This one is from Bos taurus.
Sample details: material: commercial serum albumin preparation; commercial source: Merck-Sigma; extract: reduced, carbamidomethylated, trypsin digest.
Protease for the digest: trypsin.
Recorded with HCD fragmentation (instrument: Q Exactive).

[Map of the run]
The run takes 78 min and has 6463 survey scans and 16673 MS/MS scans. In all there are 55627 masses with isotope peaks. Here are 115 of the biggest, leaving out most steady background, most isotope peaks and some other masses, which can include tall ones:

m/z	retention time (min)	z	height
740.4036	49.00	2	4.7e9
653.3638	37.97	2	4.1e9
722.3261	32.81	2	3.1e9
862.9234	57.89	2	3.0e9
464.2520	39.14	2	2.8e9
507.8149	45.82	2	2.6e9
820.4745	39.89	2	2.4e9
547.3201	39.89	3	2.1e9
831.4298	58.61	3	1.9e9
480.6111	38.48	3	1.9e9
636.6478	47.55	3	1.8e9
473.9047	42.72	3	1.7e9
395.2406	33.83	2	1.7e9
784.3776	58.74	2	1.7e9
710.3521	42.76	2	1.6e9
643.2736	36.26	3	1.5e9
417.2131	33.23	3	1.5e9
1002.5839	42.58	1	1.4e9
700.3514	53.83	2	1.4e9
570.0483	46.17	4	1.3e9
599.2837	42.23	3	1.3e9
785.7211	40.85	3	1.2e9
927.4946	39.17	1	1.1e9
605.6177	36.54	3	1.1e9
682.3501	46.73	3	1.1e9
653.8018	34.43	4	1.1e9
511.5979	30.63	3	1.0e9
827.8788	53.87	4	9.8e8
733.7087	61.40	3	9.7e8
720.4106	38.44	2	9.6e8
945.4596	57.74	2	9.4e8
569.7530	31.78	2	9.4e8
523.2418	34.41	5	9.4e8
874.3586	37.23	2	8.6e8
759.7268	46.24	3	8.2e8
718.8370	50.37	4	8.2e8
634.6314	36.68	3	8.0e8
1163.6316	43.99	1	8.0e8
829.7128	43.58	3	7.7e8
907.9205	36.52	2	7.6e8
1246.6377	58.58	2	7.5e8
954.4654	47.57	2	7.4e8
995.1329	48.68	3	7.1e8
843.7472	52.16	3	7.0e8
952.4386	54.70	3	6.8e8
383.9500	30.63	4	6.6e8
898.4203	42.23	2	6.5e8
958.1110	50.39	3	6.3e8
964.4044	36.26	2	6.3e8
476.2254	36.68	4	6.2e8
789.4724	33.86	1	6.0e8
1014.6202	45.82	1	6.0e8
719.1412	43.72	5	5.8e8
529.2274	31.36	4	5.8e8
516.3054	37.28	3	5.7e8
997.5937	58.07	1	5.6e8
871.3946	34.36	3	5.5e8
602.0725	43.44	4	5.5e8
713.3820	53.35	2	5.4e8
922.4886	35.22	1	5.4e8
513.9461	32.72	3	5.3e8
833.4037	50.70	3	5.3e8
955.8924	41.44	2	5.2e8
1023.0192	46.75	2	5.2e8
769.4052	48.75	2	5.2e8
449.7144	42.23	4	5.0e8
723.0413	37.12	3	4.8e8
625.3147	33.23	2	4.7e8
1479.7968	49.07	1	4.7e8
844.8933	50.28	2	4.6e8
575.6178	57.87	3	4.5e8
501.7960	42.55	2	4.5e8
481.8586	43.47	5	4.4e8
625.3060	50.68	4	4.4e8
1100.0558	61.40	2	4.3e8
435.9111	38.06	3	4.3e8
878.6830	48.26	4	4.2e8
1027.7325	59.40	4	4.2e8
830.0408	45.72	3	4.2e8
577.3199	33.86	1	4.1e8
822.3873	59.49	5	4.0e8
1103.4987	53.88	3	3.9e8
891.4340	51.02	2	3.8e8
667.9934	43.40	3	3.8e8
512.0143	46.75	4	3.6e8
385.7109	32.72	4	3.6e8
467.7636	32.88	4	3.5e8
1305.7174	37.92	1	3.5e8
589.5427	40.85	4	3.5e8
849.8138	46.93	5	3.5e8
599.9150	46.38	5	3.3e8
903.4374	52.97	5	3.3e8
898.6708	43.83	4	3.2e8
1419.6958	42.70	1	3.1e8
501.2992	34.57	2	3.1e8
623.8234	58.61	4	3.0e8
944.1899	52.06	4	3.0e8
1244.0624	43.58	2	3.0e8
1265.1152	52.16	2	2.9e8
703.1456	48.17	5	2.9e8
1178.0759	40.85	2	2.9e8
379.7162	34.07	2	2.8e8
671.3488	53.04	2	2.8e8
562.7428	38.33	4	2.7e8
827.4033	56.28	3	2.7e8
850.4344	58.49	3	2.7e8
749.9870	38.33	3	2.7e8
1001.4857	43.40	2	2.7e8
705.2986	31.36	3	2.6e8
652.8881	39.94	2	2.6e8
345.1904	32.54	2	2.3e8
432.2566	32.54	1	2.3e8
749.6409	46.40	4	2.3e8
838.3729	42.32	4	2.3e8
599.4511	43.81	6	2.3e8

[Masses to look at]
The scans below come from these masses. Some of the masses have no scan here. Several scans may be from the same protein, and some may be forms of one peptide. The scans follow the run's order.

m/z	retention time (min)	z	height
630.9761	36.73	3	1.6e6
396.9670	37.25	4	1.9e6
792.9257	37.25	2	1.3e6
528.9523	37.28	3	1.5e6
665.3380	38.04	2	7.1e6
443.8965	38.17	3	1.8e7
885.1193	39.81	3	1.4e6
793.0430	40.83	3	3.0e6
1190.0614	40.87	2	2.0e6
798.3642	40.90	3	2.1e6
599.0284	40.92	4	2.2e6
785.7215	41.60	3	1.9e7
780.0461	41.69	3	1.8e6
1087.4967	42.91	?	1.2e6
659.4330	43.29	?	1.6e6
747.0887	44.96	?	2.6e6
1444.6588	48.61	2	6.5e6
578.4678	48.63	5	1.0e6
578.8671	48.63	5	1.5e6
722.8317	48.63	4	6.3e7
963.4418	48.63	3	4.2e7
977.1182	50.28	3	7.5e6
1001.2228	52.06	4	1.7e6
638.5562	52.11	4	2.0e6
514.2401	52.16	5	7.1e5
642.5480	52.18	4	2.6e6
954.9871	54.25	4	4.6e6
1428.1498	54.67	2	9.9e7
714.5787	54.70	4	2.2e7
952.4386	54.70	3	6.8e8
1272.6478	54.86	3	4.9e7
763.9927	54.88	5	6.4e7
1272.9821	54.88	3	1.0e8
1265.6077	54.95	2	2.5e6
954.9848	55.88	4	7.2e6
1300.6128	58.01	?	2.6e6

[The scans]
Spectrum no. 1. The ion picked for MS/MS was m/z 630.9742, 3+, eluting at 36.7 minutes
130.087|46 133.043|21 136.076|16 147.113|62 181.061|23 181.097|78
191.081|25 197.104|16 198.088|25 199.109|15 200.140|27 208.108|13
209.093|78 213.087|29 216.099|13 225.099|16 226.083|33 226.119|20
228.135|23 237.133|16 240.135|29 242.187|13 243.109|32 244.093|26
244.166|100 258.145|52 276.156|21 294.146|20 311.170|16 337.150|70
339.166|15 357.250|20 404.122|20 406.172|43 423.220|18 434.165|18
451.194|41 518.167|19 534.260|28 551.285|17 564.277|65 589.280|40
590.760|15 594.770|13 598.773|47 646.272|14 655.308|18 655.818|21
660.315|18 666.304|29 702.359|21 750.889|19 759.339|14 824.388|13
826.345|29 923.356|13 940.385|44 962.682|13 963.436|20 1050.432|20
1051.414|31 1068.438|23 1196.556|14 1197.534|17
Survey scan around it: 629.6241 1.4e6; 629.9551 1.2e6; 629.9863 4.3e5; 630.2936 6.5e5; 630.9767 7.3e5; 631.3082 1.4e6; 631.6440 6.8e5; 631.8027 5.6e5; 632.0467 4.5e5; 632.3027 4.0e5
Sequences that fit: {"EPQNLIKQNC(cam)DQFEK": "99%"}
From: Albumin (ALB, P02769)
Peak identities: y1-NH3 at 130.087, C(cam) immonium at 133.043, y1 at 147.113, a2 at 199.109, NL-CO internal at 200.140, b2-H2O at 209.093, DQ-CO internal at 216.099, PQ internal at 226.119, NL internal at 228.135, IK internal at 242.187, QN internal at 243.109, DQ internal at 244.093, y2-H2O at 258.145, y2 at 276.156, b3-H2O at 337.150, C(cam)DQ internal at 404.122, y3 at 423.220, b4-H2O at 451.194, QNC(cam)D internal at 518.167, y4-NH3 at 534.260, y4 at 551.285, b5-H2O at 564.277, y9++ at 598.773, y10++ at 655.308, y5 at 666.304, y13-NH3++ at 824.388, y6 at 826.345, y7-NH3 at 923.356, y7 at 940.385, y8-H2O at 1050.432, y8-NH3 at 1051.414, y8 at 1068.438, y9 at 1196.556

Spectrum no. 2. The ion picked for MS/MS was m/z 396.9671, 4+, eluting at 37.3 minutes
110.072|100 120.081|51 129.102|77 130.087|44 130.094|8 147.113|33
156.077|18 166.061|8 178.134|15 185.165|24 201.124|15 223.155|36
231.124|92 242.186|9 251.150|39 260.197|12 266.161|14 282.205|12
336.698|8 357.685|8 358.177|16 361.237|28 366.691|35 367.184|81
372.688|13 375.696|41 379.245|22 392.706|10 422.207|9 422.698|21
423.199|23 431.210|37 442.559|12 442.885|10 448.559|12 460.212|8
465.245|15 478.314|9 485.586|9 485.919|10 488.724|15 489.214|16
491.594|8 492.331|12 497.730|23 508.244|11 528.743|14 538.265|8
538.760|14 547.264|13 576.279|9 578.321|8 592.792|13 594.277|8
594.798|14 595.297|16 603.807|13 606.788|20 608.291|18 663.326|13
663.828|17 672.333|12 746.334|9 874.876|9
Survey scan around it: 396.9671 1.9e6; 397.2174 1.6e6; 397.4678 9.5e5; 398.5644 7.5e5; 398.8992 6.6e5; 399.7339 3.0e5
Sequences that fit: {"LKHLVDEPQNLIK, carrying a calcium ion in place of two protons (+37.947 Da) at an undetermined site": "90%"}
From: Albumin (ALB, P02769)
Peak identities: H immonium at 110.072, y1-H2O at 129.102, y1-NH3 at 130.087, y1 at 147.113, b2 at 242.186, y2 at 260.197, b3-H2O at 361.237, b6++ at 372.688, b3 at 379.245, parent-NH3++++ at 392.706, b11+++ at 442.559, y11+++ at 448.559, KHLV internal at 478.314, y8-H2O++ at 488.724, y8-NH3++ at 489.214, b4 at 492.331, y8++ at 497.730, y9-H2O++ at 538.265, y9++ at 547.264, y10-H2O++ at 594.798, y10-NH3++ at 595.297, y10++ at 603.807, b10++ at 606.788, b11++ at 663.326, y11-NH3++ at 663.828, y11++ at 672.333

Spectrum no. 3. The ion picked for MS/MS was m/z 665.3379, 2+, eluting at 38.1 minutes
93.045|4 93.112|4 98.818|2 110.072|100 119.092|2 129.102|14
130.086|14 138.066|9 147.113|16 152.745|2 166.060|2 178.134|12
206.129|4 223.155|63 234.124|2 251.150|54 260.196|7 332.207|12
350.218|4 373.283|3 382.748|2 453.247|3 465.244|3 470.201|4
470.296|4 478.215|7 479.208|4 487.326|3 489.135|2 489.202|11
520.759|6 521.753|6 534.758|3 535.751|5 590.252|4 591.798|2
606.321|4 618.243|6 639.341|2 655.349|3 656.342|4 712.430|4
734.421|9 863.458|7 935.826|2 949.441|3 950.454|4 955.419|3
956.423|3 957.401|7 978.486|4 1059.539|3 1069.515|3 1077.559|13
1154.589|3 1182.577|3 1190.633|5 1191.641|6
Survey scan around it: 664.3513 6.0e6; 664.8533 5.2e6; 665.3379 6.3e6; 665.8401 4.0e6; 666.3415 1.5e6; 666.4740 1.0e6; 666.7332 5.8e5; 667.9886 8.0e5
Compared with scan 2, this peptide measures about 255.18 Da lighter. Recurring here: scan 2's y1 and y2. Shifted by that mass, divided by the ion's charge: scan 2's b10++ to 479.208 (b8++ here), b11++ to 535.751 (b9++ here).
Sequences that fit: {"HLVDEPQNLIK, carrying an aluminium ion in place of three protons (+23.958 Da) at an undetermined site": "90%"}
From: Albumin (ALB, P02769)
Peak identities: H immonium at 110.072, y1-H2O at 129.102, y1-NH3 at 130.086, y1 at 147.113, a2 at 223.155, b2 at 251.150, y2 at 260.196, b3-H2O at 332.207, b3 at 350.218, y3 at 373.283, PQNL internal at 453.247, b8-H2O++ at 470.201, y4-NH3 at 470.296, b8++ at 479.208, y4 at 487.326, b4 at 489.202, b9++ at 535.751, a5 at 590.252, b5 at 618.243, parent-H2O++ at 656.342, y6 at 712.430, b8 at 957.401

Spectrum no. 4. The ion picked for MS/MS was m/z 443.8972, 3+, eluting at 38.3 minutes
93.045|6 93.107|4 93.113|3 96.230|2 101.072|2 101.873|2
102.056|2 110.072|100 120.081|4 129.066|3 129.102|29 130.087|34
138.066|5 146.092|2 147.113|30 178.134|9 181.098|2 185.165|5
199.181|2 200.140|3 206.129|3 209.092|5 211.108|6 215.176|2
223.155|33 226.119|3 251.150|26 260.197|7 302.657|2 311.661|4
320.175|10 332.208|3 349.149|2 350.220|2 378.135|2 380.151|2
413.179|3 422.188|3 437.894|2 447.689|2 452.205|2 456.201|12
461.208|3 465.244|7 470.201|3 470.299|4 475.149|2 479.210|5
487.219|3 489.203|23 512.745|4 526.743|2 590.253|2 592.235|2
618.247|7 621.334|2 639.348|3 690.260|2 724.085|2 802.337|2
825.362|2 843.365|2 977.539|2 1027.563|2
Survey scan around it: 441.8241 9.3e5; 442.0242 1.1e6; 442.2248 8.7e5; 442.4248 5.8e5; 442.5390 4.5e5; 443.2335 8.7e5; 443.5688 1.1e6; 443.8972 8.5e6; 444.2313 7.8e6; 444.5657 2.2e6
Same neutral mass as scan 3, in a different charge state and at about the same time. Recurring here: that scan's b2, b3, b4, b5, b8++, y1 and y2.
Sequences that fit: {"HLVDEPQNLIK, carrying an aluminium ion in place of three protons (+23.958 Da) at an undetermined site": "90%"}
From: Albumin (ALB, P02769)
Peak identities: Q immonium at 101.072, E immonium at 102.056, H immonium at 110.072, y1-H2O at 129.102, y1-NH3 at 130.087, y1 at 147.113, a2 at 223.155, PQ internal at 226.119, b2 at 251.150, y2 at 260.197, b3-H2O at 332.208, b6-H2O++ at 349.149, b3 at 350.220, b7-H2O++ at 413.179, b7++ at 422.188, parent-H2O+++ at 437.894, a4 at 461.208, b8-H2O++ at 470.201, y4-NH3 at 470.299, b8++ at 479.210, b4 at 489.203, b9-H2O++ at 526.743, a5 at 590.253, b5 at 618.247, b7 at 843.365

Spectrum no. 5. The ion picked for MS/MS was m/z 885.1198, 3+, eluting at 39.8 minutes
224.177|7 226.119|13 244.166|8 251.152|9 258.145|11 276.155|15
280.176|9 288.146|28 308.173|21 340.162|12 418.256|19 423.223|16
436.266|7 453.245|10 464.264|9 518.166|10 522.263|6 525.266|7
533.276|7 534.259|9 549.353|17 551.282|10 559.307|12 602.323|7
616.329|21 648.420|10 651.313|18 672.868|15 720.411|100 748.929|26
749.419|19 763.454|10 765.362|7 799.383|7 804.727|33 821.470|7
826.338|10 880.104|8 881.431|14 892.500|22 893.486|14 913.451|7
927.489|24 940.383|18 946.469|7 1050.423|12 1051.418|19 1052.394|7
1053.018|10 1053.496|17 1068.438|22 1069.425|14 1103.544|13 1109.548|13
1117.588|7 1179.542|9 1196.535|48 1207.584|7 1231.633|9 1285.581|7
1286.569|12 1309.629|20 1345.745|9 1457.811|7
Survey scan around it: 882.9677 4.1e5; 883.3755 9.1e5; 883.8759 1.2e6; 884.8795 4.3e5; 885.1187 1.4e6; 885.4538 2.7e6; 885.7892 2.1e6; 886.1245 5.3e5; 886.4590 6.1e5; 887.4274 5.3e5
Sequences that fit: {"LKH(cam)LVDEPQNLIKQNC(cam)DQFEK": "40%", "(cam)-LKHLVDEPQNLIKQNC(cam)DQFEK": "20%", "LK(cam)HLVDEPQNLIKQNC(cam)DQFEK": "10%"}
From: Albumin (ALB, P02769), if the peptide is right
Peak identities (best match): b2-H2O at 224.177, PQ internal at 226.119, y2-H2O at 258.145, y2 at 276.155, H(cam)L-CO internal at 280.176, H(cam)L internal at 308.173, PQN internal at 340.162, b3-H2O at 418.256, y3 at 423.223, b3 at 436.266, PQNL internal at 453.245, QNC(cam)D internal at 518.166, H(cam)LVD internal at 522.263, y4-H2O at 533.276, y4-NH3 at 534.259, b4 at 549.353, y4 at 551.282, b9++ at 559.307, b10++ at 616.329, b5 at 648.420, b11++ at 672.868, b12-H2O++ at 720.411, b6 at 763.454, y19+++ at 804.727, y6 at 826.338, y14++ at 881.431, b7 at 892.500, y7 at 940.383, y8-H2O at 1050.423, y8-NH3 at 1051.418, y17++ at 1053.018, y8 at 1068.438, y18++ at 1109.548, b9 at 1117.588, y9 at 1196.535, b10 at 1231.633, y10 at 1309.629, b12 at 1457.811

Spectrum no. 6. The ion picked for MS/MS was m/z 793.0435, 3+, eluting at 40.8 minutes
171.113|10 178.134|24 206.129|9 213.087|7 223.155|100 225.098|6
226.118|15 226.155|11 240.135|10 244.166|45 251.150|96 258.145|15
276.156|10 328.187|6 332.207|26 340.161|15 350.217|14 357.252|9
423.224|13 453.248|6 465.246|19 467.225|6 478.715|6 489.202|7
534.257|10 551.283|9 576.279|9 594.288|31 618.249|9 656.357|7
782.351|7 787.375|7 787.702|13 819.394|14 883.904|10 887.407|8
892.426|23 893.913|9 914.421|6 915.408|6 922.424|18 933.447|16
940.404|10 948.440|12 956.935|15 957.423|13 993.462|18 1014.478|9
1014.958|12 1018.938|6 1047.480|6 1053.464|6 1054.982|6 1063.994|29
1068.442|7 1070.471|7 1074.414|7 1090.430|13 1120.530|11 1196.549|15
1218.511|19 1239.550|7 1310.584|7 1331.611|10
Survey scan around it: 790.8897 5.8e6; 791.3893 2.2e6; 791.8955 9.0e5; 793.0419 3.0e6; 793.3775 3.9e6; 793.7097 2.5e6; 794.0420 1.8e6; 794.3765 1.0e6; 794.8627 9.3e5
Relative to scan 1, the neutral mass is about 486.21 Da heavier. Shared peaks include that scan's y2, y3 and y4.
Sequences that fit: {"HLVDEPQNLIKQNC(cam)DQFEK, carrying a sodium ion in place of a proton (+21.982 Da) at an undetermined site": "90%"}
From: Albumin (ALB, P02769)
Peak identities: a2 at 223.155, PQ internal at 226.118, b2 at 251.150, y2-H2O at 258.145, y2 at 276.156, LVD internal at 328.187, b3-H2O at 332.207, PQN internal at 340.161, b3 at 350.217, y3 at 423.224, PQNL internal at 453.248, b4 at 465.246, b8++ at 467.225, y4-NH3 at 534.257, y4 at 551.283, b5-H2O at 576.279, b5 at 594.288, parent-NH3+++ at 787.375, b7 at 819.394, y14-NH3++ at 883.904, y14++ at 892.426, b8 at 933.447, y15-NH3++ at 948.440, y15++ at 956.935, y16++ at 1014.478, y17-H2O++ at 1054.982, y17++ at 1063.994, y8 at 1090.430, y18++ at 1120.530, y9 at 1218.511, y10 at 1331.611

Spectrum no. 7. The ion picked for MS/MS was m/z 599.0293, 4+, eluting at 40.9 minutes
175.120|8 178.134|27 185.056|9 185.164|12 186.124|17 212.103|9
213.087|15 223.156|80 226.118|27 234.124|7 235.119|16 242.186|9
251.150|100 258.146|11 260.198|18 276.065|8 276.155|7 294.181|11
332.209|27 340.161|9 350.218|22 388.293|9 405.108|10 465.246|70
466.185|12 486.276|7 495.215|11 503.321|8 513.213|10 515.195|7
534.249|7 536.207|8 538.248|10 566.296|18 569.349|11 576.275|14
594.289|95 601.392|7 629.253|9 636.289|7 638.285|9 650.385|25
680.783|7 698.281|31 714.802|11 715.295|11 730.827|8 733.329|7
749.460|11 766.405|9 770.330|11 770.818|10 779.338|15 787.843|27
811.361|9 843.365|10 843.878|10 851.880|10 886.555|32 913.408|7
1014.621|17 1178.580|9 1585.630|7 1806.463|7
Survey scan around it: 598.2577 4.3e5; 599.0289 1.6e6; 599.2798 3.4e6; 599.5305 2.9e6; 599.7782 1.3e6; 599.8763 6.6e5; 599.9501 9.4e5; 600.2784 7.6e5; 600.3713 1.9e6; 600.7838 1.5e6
Sequences that fit: {"HLVDEPQNLIKQNC(cam)DQFEK and a calcium ion in place of two protons (+37.947 Da), position not fixed by the fragments": "40%"}
From: Albumin (ALB, P02769), if the peptide is right
Peak identities: a2 at 223.156, PQ internal at 226.118, IK internal at 242.186, b2 at 251.150, y2-H2O at 258.146, y2 at 276.155, b3-H2O at 332.209, PQN internal at 340.161, b3 at 350.218, b4 at 465.246, a5 at 566.296, b5-H2O at 576.275, b5 at 594.289, y11++ at 730.827, y12-NH3++ at 779.338, y12++ at 787.843, y13-NH3++ at 843.365, y13++ at 851.880

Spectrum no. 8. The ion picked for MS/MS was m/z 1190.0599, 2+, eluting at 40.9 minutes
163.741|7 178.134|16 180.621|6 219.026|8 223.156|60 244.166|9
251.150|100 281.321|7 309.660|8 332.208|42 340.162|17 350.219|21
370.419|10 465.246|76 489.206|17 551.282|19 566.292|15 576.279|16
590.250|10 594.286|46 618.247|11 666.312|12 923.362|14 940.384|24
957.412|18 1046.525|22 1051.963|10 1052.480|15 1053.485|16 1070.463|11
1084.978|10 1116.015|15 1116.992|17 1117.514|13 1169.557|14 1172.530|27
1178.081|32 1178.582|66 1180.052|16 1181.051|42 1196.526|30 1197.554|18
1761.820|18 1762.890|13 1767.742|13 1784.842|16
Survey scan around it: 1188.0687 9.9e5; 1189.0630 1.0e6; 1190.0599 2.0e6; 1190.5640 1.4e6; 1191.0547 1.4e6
Against scan 4, the neutral mass is about 1049.44 Da heavier. Recurring here: scan 4's b2, b3 and b5. Moved by the same mass: that scan's y1 to 1196.526 (y9 here).
Sequences that fit: {"HLVDEPQNLIKQNC(cam)DQFEK plus an aluminium ion in place of three protons (+23.958 Da), site not determined": "90%"}
From: Albumin (ALB, P02769)
Peak identities: a2 at 223.156, b2 at 251.150, b3-H2O at 332.208, PQN internal at 340.162, b3 at 350.219, b4 at 465.246, y4 at 551.282, a5 at 590.250, b5 at 618.247, y5 at 666.312, y7-NH3 at 923.362, y7 at 940.384, b8 at 957.412, b17++ at 1052.480, b18++ at 1116.992, parent-H2O++ at 1181.051, y9 at 1196.526

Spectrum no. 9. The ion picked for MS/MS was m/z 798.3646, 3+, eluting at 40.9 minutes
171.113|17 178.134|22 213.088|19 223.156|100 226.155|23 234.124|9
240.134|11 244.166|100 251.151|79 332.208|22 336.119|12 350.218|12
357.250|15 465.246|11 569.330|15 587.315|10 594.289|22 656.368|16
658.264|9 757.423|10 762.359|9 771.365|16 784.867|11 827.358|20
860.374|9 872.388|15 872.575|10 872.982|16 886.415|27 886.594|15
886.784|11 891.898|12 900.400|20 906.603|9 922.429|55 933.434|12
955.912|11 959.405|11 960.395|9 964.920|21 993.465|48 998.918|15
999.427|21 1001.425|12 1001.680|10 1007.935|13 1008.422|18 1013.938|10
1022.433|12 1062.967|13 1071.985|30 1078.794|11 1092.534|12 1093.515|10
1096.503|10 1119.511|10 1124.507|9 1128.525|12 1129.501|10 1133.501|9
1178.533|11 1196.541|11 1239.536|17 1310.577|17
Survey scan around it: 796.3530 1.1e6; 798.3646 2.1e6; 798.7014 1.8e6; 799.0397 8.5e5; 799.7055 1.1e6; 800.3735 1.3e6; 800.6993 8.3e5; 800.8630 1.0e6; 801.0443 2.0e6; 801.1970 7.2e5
Sequences that fit: {"HLVDEPQNLIKQNC(cam)DQFEK, carrying a calcium ion in place of two protons (+37.947 Da) at an undetermined site": "40%"}
From: Albumin (ALB, P02769), if the peptide is right
Peak identities: a2 at 223.156, b2 at 251.151, b3-H2O at 332.208, b3 at 350.218, b4 at 465.246, b5 at 594.289, y14-NH3++ at 891.898, y14++ at 900.400, b8 at 933.434, y15-H2O++ at 955.912, y15++ at 964.920, y16-NH3++ at 1013.938, y16++ at 1022.433, y17-H2O++ at 1062.967, y17++ at 1071.985, y18-H2O++ at 1119.511, y18++ at 1128.525

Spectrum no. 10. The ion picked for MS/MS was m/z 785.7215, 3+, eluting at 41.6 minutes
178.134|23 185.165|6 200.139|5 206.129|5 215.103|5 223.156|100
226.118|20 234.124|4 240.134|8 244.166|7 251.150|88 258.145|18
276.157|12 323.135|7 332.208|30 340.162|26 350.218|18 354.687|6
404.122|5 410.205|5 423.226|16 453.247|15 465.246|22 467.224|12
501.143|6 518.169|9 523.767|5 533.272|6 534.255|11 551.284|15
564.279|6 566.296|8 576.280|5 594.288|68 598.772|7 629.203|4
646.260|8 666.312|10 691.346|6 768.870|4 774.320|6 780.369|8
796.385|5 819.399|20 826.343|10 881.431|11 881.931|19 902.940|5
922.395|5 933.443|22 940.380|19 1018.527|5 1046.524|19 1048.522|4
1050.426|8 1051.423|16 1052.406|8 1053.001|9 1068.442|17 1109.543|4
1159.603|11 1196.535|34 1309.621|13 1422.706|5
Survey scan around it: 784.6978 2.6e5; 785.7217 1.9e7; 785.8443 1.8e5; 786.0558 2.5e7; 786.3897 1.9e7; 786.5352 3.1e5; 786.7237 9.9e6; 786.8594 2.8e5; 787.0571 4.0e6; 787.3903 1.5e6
Against scan 6, this peptide measures about 21.97 Da lighter. Shared peaks include that scan's b4, b5, b7, b8, b8++, y2, y3 and y4. Shifted by that mass, divided by the ion's charge: that scan's y8 to 1068.442, y9 to 1196.535, y10 to 1309.621, y14++ to 881.431, y17++ to 1053.001.
Sequences that fit: {"HLVDEPQNLIKQNC(cam)DQFEK": "99%"}
From: Albumin (ALB, P02769)
Peak identities: VD internal at 215.103, a2 at 223.156, PQ internal at 226.118, b2 at 251.150, y2-H2O at 258.145, y2 at 276.157, b3-H2O at 332.208, PQN internal at 340.162, b3 at 350.218, C(cam)DQ internal at 404.122, b7++ at 410.205, y3 at 423.226, PQNL internal at 453.247, b4 at 465.246, b8++ at 467.224, QNC(cam)D internal at 518.169, b9++ at 523.767, y4-H2O at 533.272, y4-NH3 at 534.255, y4 at 551.284, a5 at 566.296, b5-H2O at 576.280, b5 at 594.288, y9++ at 598.772, y5 at 666.312, b6 at 691.346, b7 at 819.399, y6 at 826.343, y14++ at 881.431, y14++ isotope at 881.931, b15++ at 902.940, b8 at 933.443, y7 at 940.380, a9 at 1018.527, b9 at 1046.524, y8-H2O at 1050.426, y8-NH3 at 1051.423, y17++ at 1053.001, y8 at 1068.442, y18++ at 1109.543, b10 at 1159.603, y9 at 1196.535, y10 at 1309.621, y11 at 1422.706

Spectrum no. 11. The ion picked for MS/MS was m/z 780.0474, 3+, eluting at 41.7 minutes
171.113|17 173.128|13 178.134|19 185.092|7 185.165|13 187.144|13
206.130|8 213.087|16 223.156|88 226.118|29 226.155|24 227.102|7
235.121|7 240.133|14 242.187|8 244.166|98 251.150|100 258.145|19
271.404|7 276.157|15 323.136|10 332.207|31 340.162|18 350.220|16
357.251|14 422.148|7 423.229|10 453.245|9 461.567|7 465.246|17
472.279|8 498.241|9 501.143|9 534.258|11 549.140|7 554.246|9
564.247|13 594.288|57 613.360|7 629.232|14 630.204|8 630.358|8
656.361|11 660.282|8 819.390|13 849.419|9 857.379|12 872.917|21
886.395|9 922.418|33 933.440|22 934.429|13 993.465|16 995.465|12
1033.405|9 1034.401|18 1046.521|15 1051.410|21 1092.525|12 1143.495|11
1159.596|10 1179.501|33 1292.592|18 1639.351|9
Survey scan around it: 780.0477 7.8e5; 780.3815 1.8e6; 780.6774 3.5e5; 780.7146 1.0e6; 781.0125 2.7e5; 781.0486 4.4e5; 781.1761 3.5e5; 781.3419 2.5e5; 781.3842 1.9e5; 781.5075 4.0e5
Sequences that fit: {"HLVDEPQNLIKQN(-nh3)C(cam)DQFEK": "40%", "HLVDEPQNLIKQNC(cam)DQ(-nh3)FEK": "25%", "HLVDEPQNLIKQ(-nh3)NC(cam)DQFEK": "10%"}
From: Albumin (ALB, P02769), if the peptide is right
Peak identities (best match): a2 at 223.156, PQ internal at 226.118, EP internal at 227.102, IK internal at 242.187, b2 at 251.150, y2-H2O at 258.145, y2 at 276.157, b3-H2O at 332.207, PQN internal at 340.162, b3 at 350.220, y3 at 423.229, PQNL internal at 453.245, b4 at 465.246, y4-NH3 at 534.258, b5 at 594.288, b7 at 819.390, y14++ at 872.917, b8 at 933.440, y8-H2O at 1033.405, y8-NH3 at 1034.401, b9 at 1046.521, y8 at 1051.410, y18-NH3++ at 1092.525, b10 at 1159.596, y9 at 1179.501, y10 at 1292.592

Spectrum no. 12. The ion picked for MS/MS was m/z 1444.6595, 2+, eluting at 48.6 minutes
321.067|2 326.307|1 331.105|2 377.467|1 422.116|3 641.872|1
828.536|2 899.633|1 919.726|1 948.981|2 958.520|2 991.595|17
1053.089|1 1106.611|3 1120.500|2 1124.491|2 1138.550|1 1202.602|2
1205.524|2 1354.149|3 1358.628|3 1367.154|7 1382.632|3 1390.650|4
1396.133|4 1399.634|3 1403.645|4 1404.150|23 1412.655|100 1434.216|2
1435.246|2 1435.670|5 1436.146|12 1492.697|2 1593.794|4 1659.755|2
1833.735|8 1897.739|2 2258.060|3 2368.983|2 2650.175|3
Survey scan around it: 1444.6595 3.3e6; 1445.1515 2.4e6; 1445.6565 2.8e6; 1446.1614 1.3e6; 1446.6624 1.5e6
Sequences that fit: {"C(cam)C(cam)TKPESERM(ox)PC(cam)TEDYLSLILNR": "90%"}
From: Albumin (ALB, P02769)
Peak identities: b2 at 321.067, b3 at 422.116, y7 at 828.536, y15++ at 948.981, y8 at 991.595, y9 at 1106.611, parent-CH4SO++ at 1412.655, parent-H2O++ at 1435.670, parent-NH3++ at 1436.146, y13 at 1593.794, b15 at 1897.739

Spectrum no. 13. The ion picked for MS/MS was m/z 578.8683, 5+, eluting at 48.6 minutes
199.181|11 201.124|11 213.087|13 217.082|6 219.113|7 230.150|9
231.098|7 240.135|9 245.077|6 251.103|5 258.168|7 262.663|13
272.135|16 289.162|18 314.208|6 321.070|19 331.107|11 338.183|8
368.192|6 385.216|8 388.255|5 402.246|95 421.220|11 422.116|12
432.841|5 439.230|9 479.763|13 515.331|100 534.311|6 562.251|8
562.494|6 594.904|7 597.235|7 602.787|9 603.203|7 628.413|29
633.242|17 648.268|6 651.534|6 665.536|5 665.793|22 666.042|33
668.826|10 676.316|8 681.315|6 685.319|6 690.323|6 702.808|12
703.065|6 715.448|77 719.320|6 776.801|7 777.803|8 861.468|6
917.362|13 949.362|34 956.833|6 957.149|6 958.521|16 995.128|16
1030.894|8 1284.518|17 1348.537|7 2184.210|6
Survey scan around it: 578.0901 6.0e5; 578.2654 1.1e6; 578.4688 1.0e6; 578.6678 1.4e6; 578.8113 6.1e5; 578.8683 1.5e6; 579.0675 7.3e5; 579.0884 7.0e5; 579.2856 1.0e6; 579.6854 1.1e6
Sequences that fit: {"C(cam)C(cam)TKPESERM(ox)PC(cam)TEDYLSLILNR selected as M+2": "85%", "C(cam)C(cam)TKP(ox)ESERMPC(cam)TEDYLSLILNR selected as M+2": "10%"}
From: Albumin (ALB, P02769)
Peak identities (best match): LS internal at 201.124, TE-H2O internal at 213.087, ES internal at 217.082, TK internal at 230.150, TE internal at 231.098, ED internal at 245.077, y4++ at 258.168, y2-NH3 at 272.135, y2 at 289.162, LSL internal at 314.208, b2 at 321.070, y3-NH3 at 385.216, y3 at 402.246, b3 at 422.116, y4 at 515.331, b14+++ at 594.904, y5 at 628.413, b15+++ at 633.242, b10++ at 648.268, y6 at 715.448, b12++ at 776.801, b15++ at 949.362, b16++ at 1030.894

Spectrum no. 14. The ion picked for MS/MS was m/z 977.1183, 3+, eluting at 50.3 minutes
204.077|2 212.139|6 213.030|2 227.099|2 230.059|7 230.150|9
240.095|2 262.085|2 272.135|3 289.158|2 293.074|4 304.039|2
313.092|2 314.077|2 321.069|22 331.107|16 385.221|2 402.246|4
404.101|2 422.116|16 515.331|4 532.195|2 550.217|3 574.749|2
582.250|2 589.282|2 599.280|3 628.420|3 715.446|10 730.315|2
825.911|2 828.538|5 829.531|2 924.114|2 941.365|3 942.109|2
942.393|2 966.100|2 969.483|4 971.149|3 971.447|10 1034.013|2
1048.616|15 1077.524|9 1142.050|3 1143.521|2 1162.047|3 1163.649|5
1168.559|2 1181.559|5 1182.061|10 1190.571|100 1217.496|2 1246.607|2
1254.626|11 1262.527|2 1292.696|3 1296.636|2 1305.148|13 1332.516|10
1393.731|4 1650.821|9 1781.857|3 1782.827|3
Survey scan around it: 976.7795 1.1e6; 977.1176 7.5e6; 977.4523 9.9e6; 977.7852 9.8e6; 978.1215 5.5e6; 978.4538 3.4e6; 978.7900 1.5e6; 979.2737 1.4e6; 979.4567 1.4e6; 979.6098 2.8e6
Sequences that fit: no reliable match

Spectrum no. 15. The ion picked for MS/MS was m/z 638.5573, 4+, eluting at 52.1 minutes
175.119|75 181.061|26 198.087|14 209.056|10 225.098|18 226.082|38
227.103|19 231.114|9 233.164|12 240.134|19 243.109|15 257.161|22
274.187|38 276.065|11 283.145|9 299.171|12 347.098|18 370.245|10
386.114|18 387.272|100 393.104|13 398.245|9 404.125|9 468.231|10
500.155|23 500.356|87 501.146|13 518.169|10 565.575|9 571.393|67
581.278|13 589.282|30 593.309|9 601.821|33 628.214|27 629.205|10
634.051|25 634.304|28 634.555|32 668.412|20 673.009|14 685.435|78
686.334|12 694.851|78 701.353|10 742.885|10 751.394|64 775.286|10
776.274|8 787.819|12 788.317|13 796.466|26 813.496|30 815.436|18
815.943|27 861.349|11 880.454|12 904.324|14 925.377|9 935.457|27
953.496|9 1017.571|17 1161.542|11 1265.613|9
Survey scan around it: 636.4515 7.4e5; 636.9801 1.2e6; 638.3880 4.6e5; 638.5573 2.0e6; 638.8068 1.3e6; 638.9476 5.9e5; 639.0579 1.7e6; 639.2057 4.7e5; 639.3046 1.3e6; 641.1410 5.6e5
Sequences that fit: {"QNC(cam)DQFEKLGEYGFQNALIVR and a sodium ion in place of a proton (+21.982 Da), position not fixed by the fragments": "90%"}
From: Albumin (ALB, P02769)
Peak identities: y1 at 175.119, b2-H2O at 225.098, b2-NH3 at 226.082, b2 at 243.109, y2-NH3 at 257.161, y2 at 274.187, C(cam)D internal at 276.065, NAL internal at 299.171, y3-NH3 at 370.245, b3-NH3 at 386.114, y3 at 387.272, C(cam)DQ internal at 404.125, b4-H2O at 500.155, y4 at 500.356, b4-NH3 at 501.146, b4 at 518.169, y5 at 571.393, b5-H2O at 628.214, b5-NH3 at 629.205, parent-H2O++++ at 634.051, parent-NH3++++ at 634.304, parent-NH3++++ isotope at 634.555, y6-NH3 at 668.412, y6 at 685.435, y12-NH3++ at 686.334, y12++ at 694.851, y13-NH3++ at 742.885, y13++ at 751.394, b6-H2O at 775.286, b6-NH3 at 776.274, b13-NH3++ at 787.819, b13-NH3++ isotope at 788.317, y7-NH3 at 796.466, y7 at 813.496, y14++ at 815.436, y14++ isotope at 815.943, b14-NH3++ at 861.349, b7-H2O at 904.324, b15-NH3++ at 925.377, y16++ at 953.496

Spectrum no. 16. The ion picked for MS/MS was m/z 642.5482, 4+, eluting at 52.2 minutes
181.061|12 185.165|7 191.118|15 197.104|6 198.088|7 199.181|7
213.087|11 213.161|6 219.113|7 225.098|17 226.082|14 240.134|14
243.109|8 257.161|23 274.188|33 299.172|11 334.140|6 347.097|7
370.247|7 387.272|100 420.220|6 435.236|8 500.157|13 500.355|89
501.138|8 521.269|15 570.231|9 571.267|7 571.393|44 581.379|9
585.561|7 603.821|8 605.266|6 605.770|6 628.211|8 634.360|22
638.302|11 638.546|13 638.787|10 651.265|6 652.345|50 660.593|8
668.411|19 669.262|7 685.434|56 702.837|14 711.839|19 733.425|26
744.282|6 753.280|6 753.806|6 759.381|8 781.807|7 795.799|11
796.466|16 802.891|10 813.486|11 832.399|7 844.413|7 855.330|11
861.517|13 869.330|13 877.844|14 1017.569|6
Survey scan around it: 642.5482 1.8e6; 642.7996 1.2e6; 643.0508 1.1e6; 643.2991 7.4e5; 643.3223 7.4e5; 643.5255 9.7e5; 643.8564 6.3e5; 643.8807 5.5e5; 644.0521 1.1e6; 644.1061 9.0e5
Against scan 15, this peptide measures about 15.96 Da heavier. Recurring here: scan 15's b2, y2, y3, y4, y5, y6 and y7. Shifted by that mass, divided by the ion's charge: scan 15's y12++ to 702.837, y13++ to 759.381.
Sequences that fit: {"QNC(cam)DQFEKLGEYGFQNALIVR with a calcium ion in place of two protons (+37.947 Da); the site is not settled": "90%"}
From: Albumin (ALB, P02769)
Peak identities: IV-CO internal at 185.165, IV internal at 213.161, b2-H2O at 225.098, b2-NH3 at 226.082, b2 at 243.109, y2-NH3 at 257.161, y2 at 274.188, NAL internal at 299.172, y3-NH3 at 370.247, y3 at 387.272, b4-H2O at 500.157, y4 at 500.355, b4-NH3 at 501.138, y5 at 571.393, b5-H2O at 628.211, y6-NH3 at 668.411, y6 at 685.434, y12++ at 702.837, y13++ at 759.381, b13-NH3++ at 795.799, y7-NH3 at 796.466, y7 at 813.486, b14-NH3++ at 869.330, b14++ at 877.844

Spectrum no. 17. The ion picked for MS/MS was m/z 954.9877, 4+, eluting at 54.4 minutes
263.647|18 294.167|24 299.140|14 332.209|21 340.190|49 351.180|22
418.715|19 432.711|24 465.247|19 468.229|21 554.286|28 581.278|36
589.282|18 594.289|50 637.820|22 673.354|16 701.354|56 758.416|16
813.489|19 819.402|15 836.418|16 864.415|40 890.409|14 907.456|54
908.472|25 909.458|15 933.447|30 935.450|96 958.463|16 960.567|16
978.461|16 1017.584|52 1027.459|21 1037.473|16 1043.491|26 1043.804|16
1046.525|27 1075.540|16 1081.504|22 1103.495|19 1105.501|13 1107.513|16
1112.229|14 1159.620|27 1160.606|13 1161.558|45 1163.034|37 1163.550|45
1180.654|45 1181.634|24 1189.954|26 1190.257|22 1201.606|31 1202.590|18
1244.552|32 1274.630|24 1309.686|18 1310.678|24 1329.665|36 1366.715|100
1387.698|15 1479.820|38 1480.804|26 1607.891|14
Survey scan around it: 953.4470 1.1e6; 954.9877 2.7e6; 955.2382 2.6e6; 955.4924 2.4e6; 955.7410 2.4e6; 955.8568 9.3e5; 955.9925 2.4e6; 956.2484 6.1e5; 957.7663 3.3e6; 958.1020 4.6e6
Sequences that fit: {"HLVDEPQNLIKQNC(cam)DQFEKLGEYGFQNALIVR selected as M+1": "70%", "HLVDEPQNLIKQN(deam)C(cam)DQFEKLGEYGFQNALIVR": "10%", "HLVDEPQNLIKQ(deam)NC(cam)DQFEKLGEYGFQNALIVR": "5%", "HLVDEPQNLIKQNC(cam)DQ(deam)FEKLGEYGFQNALIVR": "5%"}
From: Albumin (ALB, P02769)
Peak identities (best match): b3-H2O at 332.209, b4 at 465.247, b5 at 594.289, y7 at 813.489, b7 at 819.402, b21+++ at 836.418, b8 at 933.447, b16-NH3++ at 958.463, y8 at 960.567, y9 at 1017.584, b9 at 1046.525, b10 at 1159.620, y10 at 1180.654, y11 at 1309.686, y11 isotope at 1310.678, y12 at 1366.715, y13 at 1479.820, y14 at 1607.891

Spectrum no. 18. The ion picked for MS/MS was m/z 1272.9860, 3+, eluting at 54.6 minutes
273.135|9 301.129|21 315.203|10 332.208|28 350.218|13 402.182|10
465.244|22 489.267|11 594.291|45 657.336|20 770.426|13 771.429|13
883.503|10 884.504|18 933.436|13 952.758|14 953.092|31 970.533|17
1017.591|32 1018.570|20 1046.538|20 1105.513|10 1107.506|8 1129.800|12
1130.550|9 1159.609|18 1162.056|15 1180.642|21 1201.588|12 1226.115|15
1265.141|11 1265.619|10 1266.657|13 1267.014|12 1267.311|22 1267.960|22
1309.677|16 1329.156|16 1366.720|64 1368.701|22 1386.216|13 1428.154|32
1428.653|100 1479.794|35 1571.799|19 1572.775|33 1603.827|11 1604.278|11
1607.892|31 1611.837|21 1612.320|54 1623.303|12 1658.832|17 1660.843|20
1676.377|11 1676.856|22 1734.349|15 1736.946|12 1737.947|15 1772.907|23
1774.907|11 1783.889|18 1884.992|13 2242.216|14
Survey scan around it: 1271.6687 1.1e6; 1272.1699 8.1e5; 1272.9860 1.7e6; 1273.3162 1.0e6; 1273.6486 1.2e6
Sequences that fit: {"HLVDEPQNLIKQNC(cam)DQ(deam)FEKLGEYGFQNALIVR": "40%", "HLVDEPQNLIKQN(deam)C(cam)DQFEKLGEYGFQNALIVR": "35%", "HLVDEPQNLIKQ(deam)NC(cam)DQFEKLGEYGFQNALIVR": "5%"}
From: Albumin (ALB, P02769), if the peptide is right
Peak identities (best match): b3-H2O at 332.208, b3 at 350.218, b4 at 465.244, b5 at 594.291, b8 at 933.436, y9 at 1017.591, b9 at 1046.538, b18++ at 1105.513, b10 at 1159.609, y10 at 1180.642, y20++ at 1201.588, b20++ at 1226.115, y21++ at 1265.619, parent-NH3+++ at 1267.311, y11 at 1309.677, y12 at 1366.720, y23++ at 1386.216, y13 at 1479.794, y27-NH3++ at 1603.827, y14 at 1607.892, y27++ at 1612.320, y28++ at 1676.856, y29++ at 1734.349, y15 at 1736.946, y15 isotope at 1737.947, y30-H2O++ at 1774.907, y30++ at 1783.889

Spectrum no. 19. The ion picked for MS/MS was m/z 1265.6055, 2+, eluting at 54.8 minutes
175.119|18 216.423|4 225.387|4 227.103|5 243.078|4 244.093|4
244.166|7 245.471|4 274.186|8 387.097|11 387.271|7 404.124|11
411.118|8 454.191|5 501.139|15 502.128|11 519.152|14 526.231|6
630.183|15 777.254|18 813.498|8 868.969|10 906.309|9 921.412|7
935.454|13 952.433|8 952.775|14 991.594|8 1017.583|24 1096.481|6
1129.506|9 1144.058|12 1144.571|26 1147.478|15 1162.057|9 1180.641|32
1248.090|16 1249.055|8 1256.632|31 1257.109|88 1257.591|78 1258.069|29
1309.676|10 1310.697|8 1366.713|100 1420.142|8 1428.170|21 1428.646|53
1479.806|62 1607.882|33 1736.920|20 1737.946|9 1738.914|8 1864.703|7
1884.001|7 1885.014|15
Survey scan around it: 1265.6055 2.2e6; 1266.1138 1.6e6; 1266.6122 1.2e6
Relative to scan 15, the neutral mass is about 21.00 Da lighter. Recurring here: scan 15's y1, y2, y3 and y7.
Sequences that fit: {"QN(deam)C(cam)DQFEKLGEYGFQNALIVR": "98%"}
From: Albumin (ALB, P02769)
Peak identities: y1 at 175.119, b2 at 244.093, y2 at 274.186, b3-NH3 at 387.097, y3 at 387.271, b3 at 404.124, b4-H2O at 501.139, b4-NH3 at 502.128, b4 at 519.152, b5-NH3 at 630.183, b6-NH3 at 777.254, y7 at 813.498, y15++ at 868.969, b7-NH3 at 906.309, y9 at 1017.583, y19++ at 1144.058, b9-NH3 at 1147.478, y10 at 1180.641, parent-NH3++ at 1257.109, y11 at 1309.676, y12 at 1366.713, y13 at 1479.806, y14 at 1607.882, y15 at 1736.920, y16 at 1884.001, y16 isotope at 1885.014

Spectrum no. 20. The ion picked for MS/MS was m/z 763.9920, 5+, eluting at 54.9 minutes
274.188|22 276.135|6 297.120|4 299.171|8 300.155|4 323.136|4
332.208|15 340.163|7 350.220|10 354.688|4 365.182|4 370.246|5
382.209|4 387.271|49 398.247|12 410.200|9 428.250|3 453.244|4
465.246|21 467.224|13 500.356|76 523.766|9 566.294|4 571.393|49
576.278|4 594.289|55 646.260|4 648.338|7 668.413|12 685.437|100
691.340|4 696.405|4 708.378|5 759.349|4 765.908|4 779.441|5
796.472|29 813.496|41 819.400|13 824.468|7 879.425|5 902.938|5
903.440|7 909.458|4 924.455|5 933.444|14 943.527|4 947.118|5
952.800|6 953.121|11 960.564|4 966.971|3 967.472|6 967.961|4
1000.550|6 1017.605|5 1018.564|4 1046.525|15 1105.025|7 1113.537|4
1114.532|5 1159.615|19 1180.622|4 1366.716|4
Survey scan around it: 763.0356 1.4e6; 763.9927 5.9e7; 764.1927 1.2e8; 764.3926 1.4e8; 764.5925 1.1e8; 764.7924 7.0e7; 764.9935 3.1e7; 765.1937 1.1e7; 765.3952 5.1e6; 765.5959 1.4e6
Against scan 10, this peptide measures about 1460.78 Da heavier. The peaks in common include that scan's b7, b7++, b8, b8++, b9, b9++, b10 and b15++.
Sequences that fit: {"HLVDEPQNLIKQNC(cam)DQFEKLGEYGFQNALIVR": "99%"}
From: Albumin (ALB, P02769)
Peak identities: y2 at 274.188, QF internal at 276.135, NAL internal at 299.171, LGE internal at 300.155, b3-H2O at 332.208, PQN internal at 340.163, b3 at 350.220, y3-NH3 at 370.246, y3 at 387.271, b7++ at 410.200, EKLG internal at 428.250, PQNL internal at 453.244, b4 at 465.246, b8++ at 467.224, y4 at 500.356, b9++ at 523.766, a5 at 566.294, y5 at 571.393, b5-H2O at 576.278, b5 at 594.289, y6-NH3 at 668.413, y6 at 685.437, b6 at 691.340, b12++ at 708.378, y7-NH3 at 796.472, y7 at 813.496, b7 at 819.400, b22+++ at 879.425, b15++ at 902.938, b15++ isotope at 903.440, b8 at 933.444, y8-NH3 at 943.527, b24+++ at 952.800, y8 at 960.564, b16++ at 966.971, b16++ isotope at 967.472, y9-NH3 at 1000.550, b9 at 1046.525, b18++ at 1105.025, b10 at 1159.615, y12 at 1366.716

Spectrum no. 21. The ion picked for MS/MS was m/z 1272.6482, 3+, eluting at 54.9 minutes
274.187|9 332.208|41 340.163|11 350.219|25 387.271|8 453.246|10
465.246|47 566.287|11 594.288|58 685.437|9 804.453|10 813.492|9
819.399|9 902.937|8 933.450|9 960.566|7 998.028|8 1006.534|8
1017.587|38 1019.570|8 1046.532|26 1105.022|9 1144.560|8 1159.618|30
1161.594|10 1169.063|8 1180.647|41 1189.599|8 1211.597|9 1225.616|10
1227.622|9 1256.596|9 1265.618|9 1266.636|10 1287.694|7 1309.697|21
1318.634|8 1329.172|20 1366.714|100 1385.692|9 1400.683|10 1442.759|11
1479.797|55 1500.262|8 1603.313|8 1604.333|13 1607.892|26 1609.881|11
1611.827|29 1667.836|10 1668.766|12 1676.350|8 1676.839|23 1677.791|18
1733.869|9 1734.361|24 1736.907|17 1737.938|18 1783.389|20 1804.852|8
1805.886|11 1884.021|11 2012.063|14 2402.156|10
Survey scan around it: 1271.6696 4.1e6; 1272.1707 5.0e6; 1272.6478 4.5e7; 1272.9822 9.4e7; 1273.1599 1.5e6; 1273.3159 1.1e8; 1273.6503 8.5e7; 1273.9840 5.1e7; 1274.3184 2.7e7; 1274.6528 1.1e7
Same neutral mass as scan 20, in a different charge state and at about the same time. Shared peaks include that scan's b15++, b18++, y2, y3, y6, y7, y8 and y12.
Sequences that fit: {"HLVDEPQNLIKQNC(cam)DQFEKLGEYGFQNALIVR": "99%"}
From: Albumin (ALB, P02769)
Peak identities: y2 at 274.187, b3-H2O at 332.208, PQN internal at 340.163, b3 at 350.219, y3 at 387.271, PQNL internal at 453.246, b4 at 465.246, b5 at 594.288, y6 at 685.437, y14++ at 804.453, y7 at 813.492, b7 at 819.399, b15++ at 902.937, b8 at 933.450, y8 at 960.566, y17-NH3++ at 998.028, y17++ at 1006.534, y9 at 1017.587, b9 at 1046.532, b18++ at 1105.022, b10 at 1159.618, b19++ at 1169.063, y10 at 1180.647, b20++ at 1225.616, y21-NH3++ at 1256.596, parent-H2O+++ at 1266.636, b11 at 1287.694, y11 at 1309.697, b22++ at 1318.634, y22++ at 1329.172, y12 at 1366.714, y23++ at 1385.692, y13 at 1479.797, y27-NH3++ at 1603.313, y14 at 1607.892, y27++ at 1611.827, y28-NH3++ at 1667.836, y28++ at 1676.350, y28++ isotope at 1676.839, y29++ at 1733.869, y29++ isotope at 1734.361, y15 at 1736.907, y30++ at 1783.389, b15 at 1804.852, y16 at 1884.021, y17 at 2012.063

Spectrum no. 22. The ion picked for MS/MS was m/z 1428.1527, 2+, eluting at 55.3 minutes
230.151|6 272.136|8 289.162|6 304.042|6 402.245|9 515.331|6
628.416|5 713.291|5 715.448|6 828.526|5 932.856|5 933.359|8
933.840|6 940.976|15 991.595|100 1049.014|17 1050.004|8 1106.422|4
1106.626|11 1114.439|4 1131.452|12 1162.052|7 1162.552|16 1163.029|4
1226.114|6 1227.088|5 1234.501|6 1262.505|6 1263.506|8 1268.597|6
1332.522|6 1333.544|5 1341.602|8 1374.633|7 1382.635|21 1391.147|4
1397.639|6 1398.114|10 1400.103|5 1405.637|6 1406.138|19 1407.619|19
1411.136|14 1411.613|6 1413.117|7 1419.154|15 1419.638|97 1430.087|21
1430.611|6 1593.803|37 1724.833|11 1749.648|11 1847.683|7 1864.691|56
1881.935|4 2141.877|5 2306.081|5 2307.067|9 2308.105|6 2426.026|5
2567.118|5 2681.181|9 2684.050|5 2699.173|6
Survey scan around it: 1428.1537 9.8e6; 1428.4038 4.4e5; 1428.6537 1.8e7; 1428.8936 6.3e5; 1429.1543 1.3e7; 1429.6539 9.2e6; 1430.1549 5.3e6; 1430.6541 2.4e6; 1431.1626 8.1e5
Relative to scan 12, this peptide measures about 33.01 Da lighter. The peaks in common include that scan's y7, y8, y9 and y13. Shifted by that mass: that scan's b15 to 1864.691.
Sequences that fit: {"C(pyrocam)C(cam)TKPESERMPC(cam)TEDYLSLILNR": "90%"}
From: Albumin (ALB, P02769)
Peak identities: TK internal at 230.151, y2-NH3 at 272.136, y2 at 289.162, b2 at 304.042, y3 at 402.245, y4 at 515.331, y5 at 628.416, y6 at 715.448, y7 at 828.526, b15++ at 932.856, b15++ isotope at 933.359, y15++ at 940.976, y8 at 991.595, y17++ at 1049.014, y9 at 1106.626, b18++ at 1114.439, b9 at 1131.452, y19++ at 1162.052, y19++ isotope at 1162.552, y20++ at 1226.114, a10 at 1234.501, b10 at 1262.505, b10 isotope at 1263.506, parent-H2O++ at 1419.154, parent-NH3++ at 1419.638, y13 at 1593.803, y14 at 1724.833, b14 at 1749.648, b15-NH3 at 1847.683, b15 at 1864.691, y19-NH3 at 2306.081, y19-NH3 isotope at 2307.067, b21 at 2567.118, b22 at 2681.181

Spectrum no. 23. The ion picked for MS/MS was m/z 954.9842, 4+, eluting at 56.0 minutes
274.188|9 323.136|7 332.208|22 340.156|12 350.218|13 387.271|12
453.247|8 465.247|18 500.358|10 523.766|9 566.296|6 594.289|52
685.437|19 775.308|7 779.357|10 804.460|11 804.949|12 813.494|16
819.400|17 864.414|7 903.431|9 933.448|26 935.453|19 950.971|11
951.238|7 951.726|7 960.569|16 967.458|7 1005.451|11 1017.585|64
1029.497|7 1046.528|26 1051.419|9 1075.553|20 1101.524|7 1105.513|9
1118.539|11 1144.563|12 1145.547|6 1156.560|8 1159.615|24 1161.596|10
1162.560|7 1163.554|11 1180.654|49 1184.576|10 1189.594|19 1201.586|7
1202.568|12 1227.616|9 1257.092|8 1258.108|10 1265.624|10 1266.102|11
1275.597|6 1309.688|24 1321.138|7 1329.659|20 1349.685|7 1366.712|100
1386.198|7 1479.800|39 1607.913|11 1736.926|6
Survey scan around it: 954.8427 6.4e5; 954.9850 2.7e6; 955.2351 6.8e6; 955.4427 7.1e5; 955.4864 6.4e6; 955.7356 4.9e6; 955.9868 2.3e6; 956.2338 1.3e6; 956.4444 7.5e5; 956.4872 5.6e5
Compared with scan 20, this peptide measures about 0.98 Da heavier. Recurring here: scan 20's b10, y2, y3, y4, y6, y7, y8 and y12. Shifted by that mass, divided by the ion's charge: that scan's b15++ to 903.431, b16++ to 967.458, b18++ to 1105.513.
Sequences that fit: {"HLVDEPQNLIKQN(deam)C(cam)DQFEKLGEYGFQNALIVR": "70%", "HLVDEPQNLIKQNC(cam)DQ(deam)FEKLGEYGFQNALIVR": "15%", "HLVDEPQNLIKQ(deam)NC(cam)DQFEKLGEYGFQNALIVR": "10%"}
From: Albumin (ALB, P02769)
Peak identities (best match): y2 at 274.188, b3-H2O at 332.208, b3 at 350.218, y3 at 387.271, PQNL internal at 453.247, b4 at 465.247, y4 at 500.358, b9++ at 523.766, a5 at 566.296, b5 at 594.289, y6 at 685.437, y14++ at 804.460, y7 at 813.494, b7 at 819.400, b15++ at 903.431, b8 at 933.448, y8 at 960.569, b16++ at 967.458, y9 at 1017.585, b9-NH3 at 1029.497, b9 at 1046.528, b18++ at 1105.513, y29+++ at 1156.560, b10 at 1159.615, y10 at 1180.654, y30+++ at 1189.594, y20++ at 1201.586, y21-NH3++ at 1257.092, y21++ at 1265.624, y11 at 1309.688, y22-NH3++ at 1321.138, y22++ at 1329.659, y12-NH3 at 1349.685, y12 at 1366.712, y23++ at 1386.198, y13 at 1479.800, y14 at 1607.913, y15 at 1736.926

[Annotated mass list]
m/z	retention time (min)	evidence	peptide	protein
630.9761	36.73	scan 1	EPQNLIKQNC(cam)DQFEK	ALB
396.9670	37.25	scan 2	LKHLVDEPQNLIK with a calcium ion in place of two protons (+37.947 Da); the site is not settled	ALB
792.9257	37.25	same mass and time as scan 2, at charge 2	LKHLVDEPQNLIK + a calcium ion in place of two protons (+37.947 Da) (site open)	ALB
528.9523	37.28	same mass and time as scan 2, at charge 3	LKHLVDEPQNLIK with a calcium ion in place of two protons (+37.947 Da); the site is not settled	ALB
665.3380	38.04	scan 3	HLVDEPQNLIK, carrying an aluminium ion in place of three protons (+23.958 Da) at an undetermined site	ALB
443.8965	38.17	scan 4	HLVDEPQNLIK, carrying an aluminium ion in place of three protons (+23.958 Da) at an undetermined site	ALB
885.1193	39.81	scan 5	LKH(cam)LVDEPQNLIKQNC(cam)DQFEK (only a guess)	ALB, if the peptide is right
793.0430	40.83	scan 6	HLVDEPQNLIKQNC(cam)DQFEK + a sodium ion in place of a proton (+21.982 Da) (site open)	ALB
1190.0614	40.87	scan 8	HLVDEPQNLIKQNC(cam)DQFEK, carrying an aluminium ion in place of three protons (+23.958 Da) at an undetermined site	ALB
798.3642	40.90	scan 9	HLVDEPQNLIKQNC(cam)DQFEK + a calcium ion in place of two protons (+37.947 Da) (site open) (only a guess)	ALB, if the peptide is right
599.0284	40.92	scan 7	HLVDEPQNLIKQNC(cam)DQFEK + a calcium ion in place of two protons (+37.947 Da) (site open) (only a guess)	ALB, if the peptide is right
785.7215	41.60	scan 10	HLVDEPQNLIKQNC(cam)DQFEK	ALB
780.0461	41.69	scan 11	HLVDEPQNLIKQN(-nh3)C(cam)DQFEK (only a guess)	ALB, if the peptide is right
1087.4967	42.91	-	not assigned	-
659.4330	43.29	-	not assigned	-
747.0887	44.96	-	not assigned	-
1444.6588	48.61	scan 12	C(cam)C(cam)TKPESERM(ox)PC(cam)TEDYLSLILNR	ALB
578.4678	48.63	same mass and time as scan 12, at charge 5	C(cam)C(cam)TKPESERM(ox)PC(cam)TEDYLSLILNR	ALB
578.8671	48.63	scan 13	C(cam)C(cam)TKPESERM(ox)PC(cam)TEDYLSLILNR selected as M+2 (site uncertain)	ALB
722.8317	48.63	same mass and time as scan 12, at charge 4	C(cam)C(cam)TKPESERM(ox)PC(cam)TEDYLSLILNR	ALB
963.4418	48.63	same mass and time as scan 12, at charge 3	C(cam)C(cam)TKPESERM(ox)PC(cam)TEDYLSLILNR	ALB
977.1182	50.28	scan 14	not assigned	-
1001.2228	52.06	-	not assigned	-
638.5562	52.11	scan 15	QNC(cam)DQFEKLGEYGFQNALIVR and a sodium ion in place of a proton (+21.982 Da), position not fixed by the fragments	ALB
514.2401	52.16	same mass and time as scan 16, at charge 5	QNC(cam)DQFEKLGEYGFQNALIVR and a calcium ion in place of two protons (+37.947 Da), position not fixed by the fragments	ALB
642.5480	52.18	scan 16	QNC(cam)DQFEKLGEYGFQNALIVR + a calcium ion in place of two protons (+37.947 Da) (site open)	ALB
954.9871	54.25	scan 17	HLVDEPQNLIKQNC(cam)DQFEKLGEYGFQNALIVR selected as M+1 (modification uncertain)	ALB
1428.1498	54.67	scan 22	C(pyrocam)C(cam)TKPESERMPC(cam)TEDYLSLILNR	ALB
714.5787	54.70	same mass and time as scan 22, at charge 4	C(pyrocam)C(cam)TKPESERMPC(cam)TEDYLSLILNR	ALB
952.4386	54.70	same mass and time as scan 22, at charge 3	C(pyrocam)C(cam)TKPESERMPC(cam)TEDYLSLILNR	ALB
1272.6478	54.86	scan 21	HLVDEPQNLIKQNC(cam)DQFEKLGEYGFQNALIVR	ALB
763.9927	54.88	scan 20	HLVDEPQNLIKQNC(cam)DQFEKLGEYGFQNALIVR	ALB
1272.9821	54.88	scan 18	HLVDEPQNLIKQNC(cam)DQ(deam)FEKLGEYGFQNALIVR (only a guess)	ALB, if the peptide is right
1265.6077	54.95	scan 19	QN(deam)C(cam)DQFEKLGEYGFQNALIVR	ALB
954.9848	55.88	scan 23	HLVDEPQNLIKQN(deam)C(cam)DQFEKLGEYGFQNALIVR (site uncertain)	ALB
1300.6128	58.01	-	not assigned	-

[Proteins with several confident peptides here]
- Scans 1, 2, 3, 4, 6, 8, 10, 12, 13, 15, 16, 17, 19, 20, 21, 22 and 23: 7 peptides of Albumin (ALB, P02769). These scans cover residues 400-433 and 460-482 of its 607 residues. Scans 5, 7, 9, 11 and 18 may belong here too.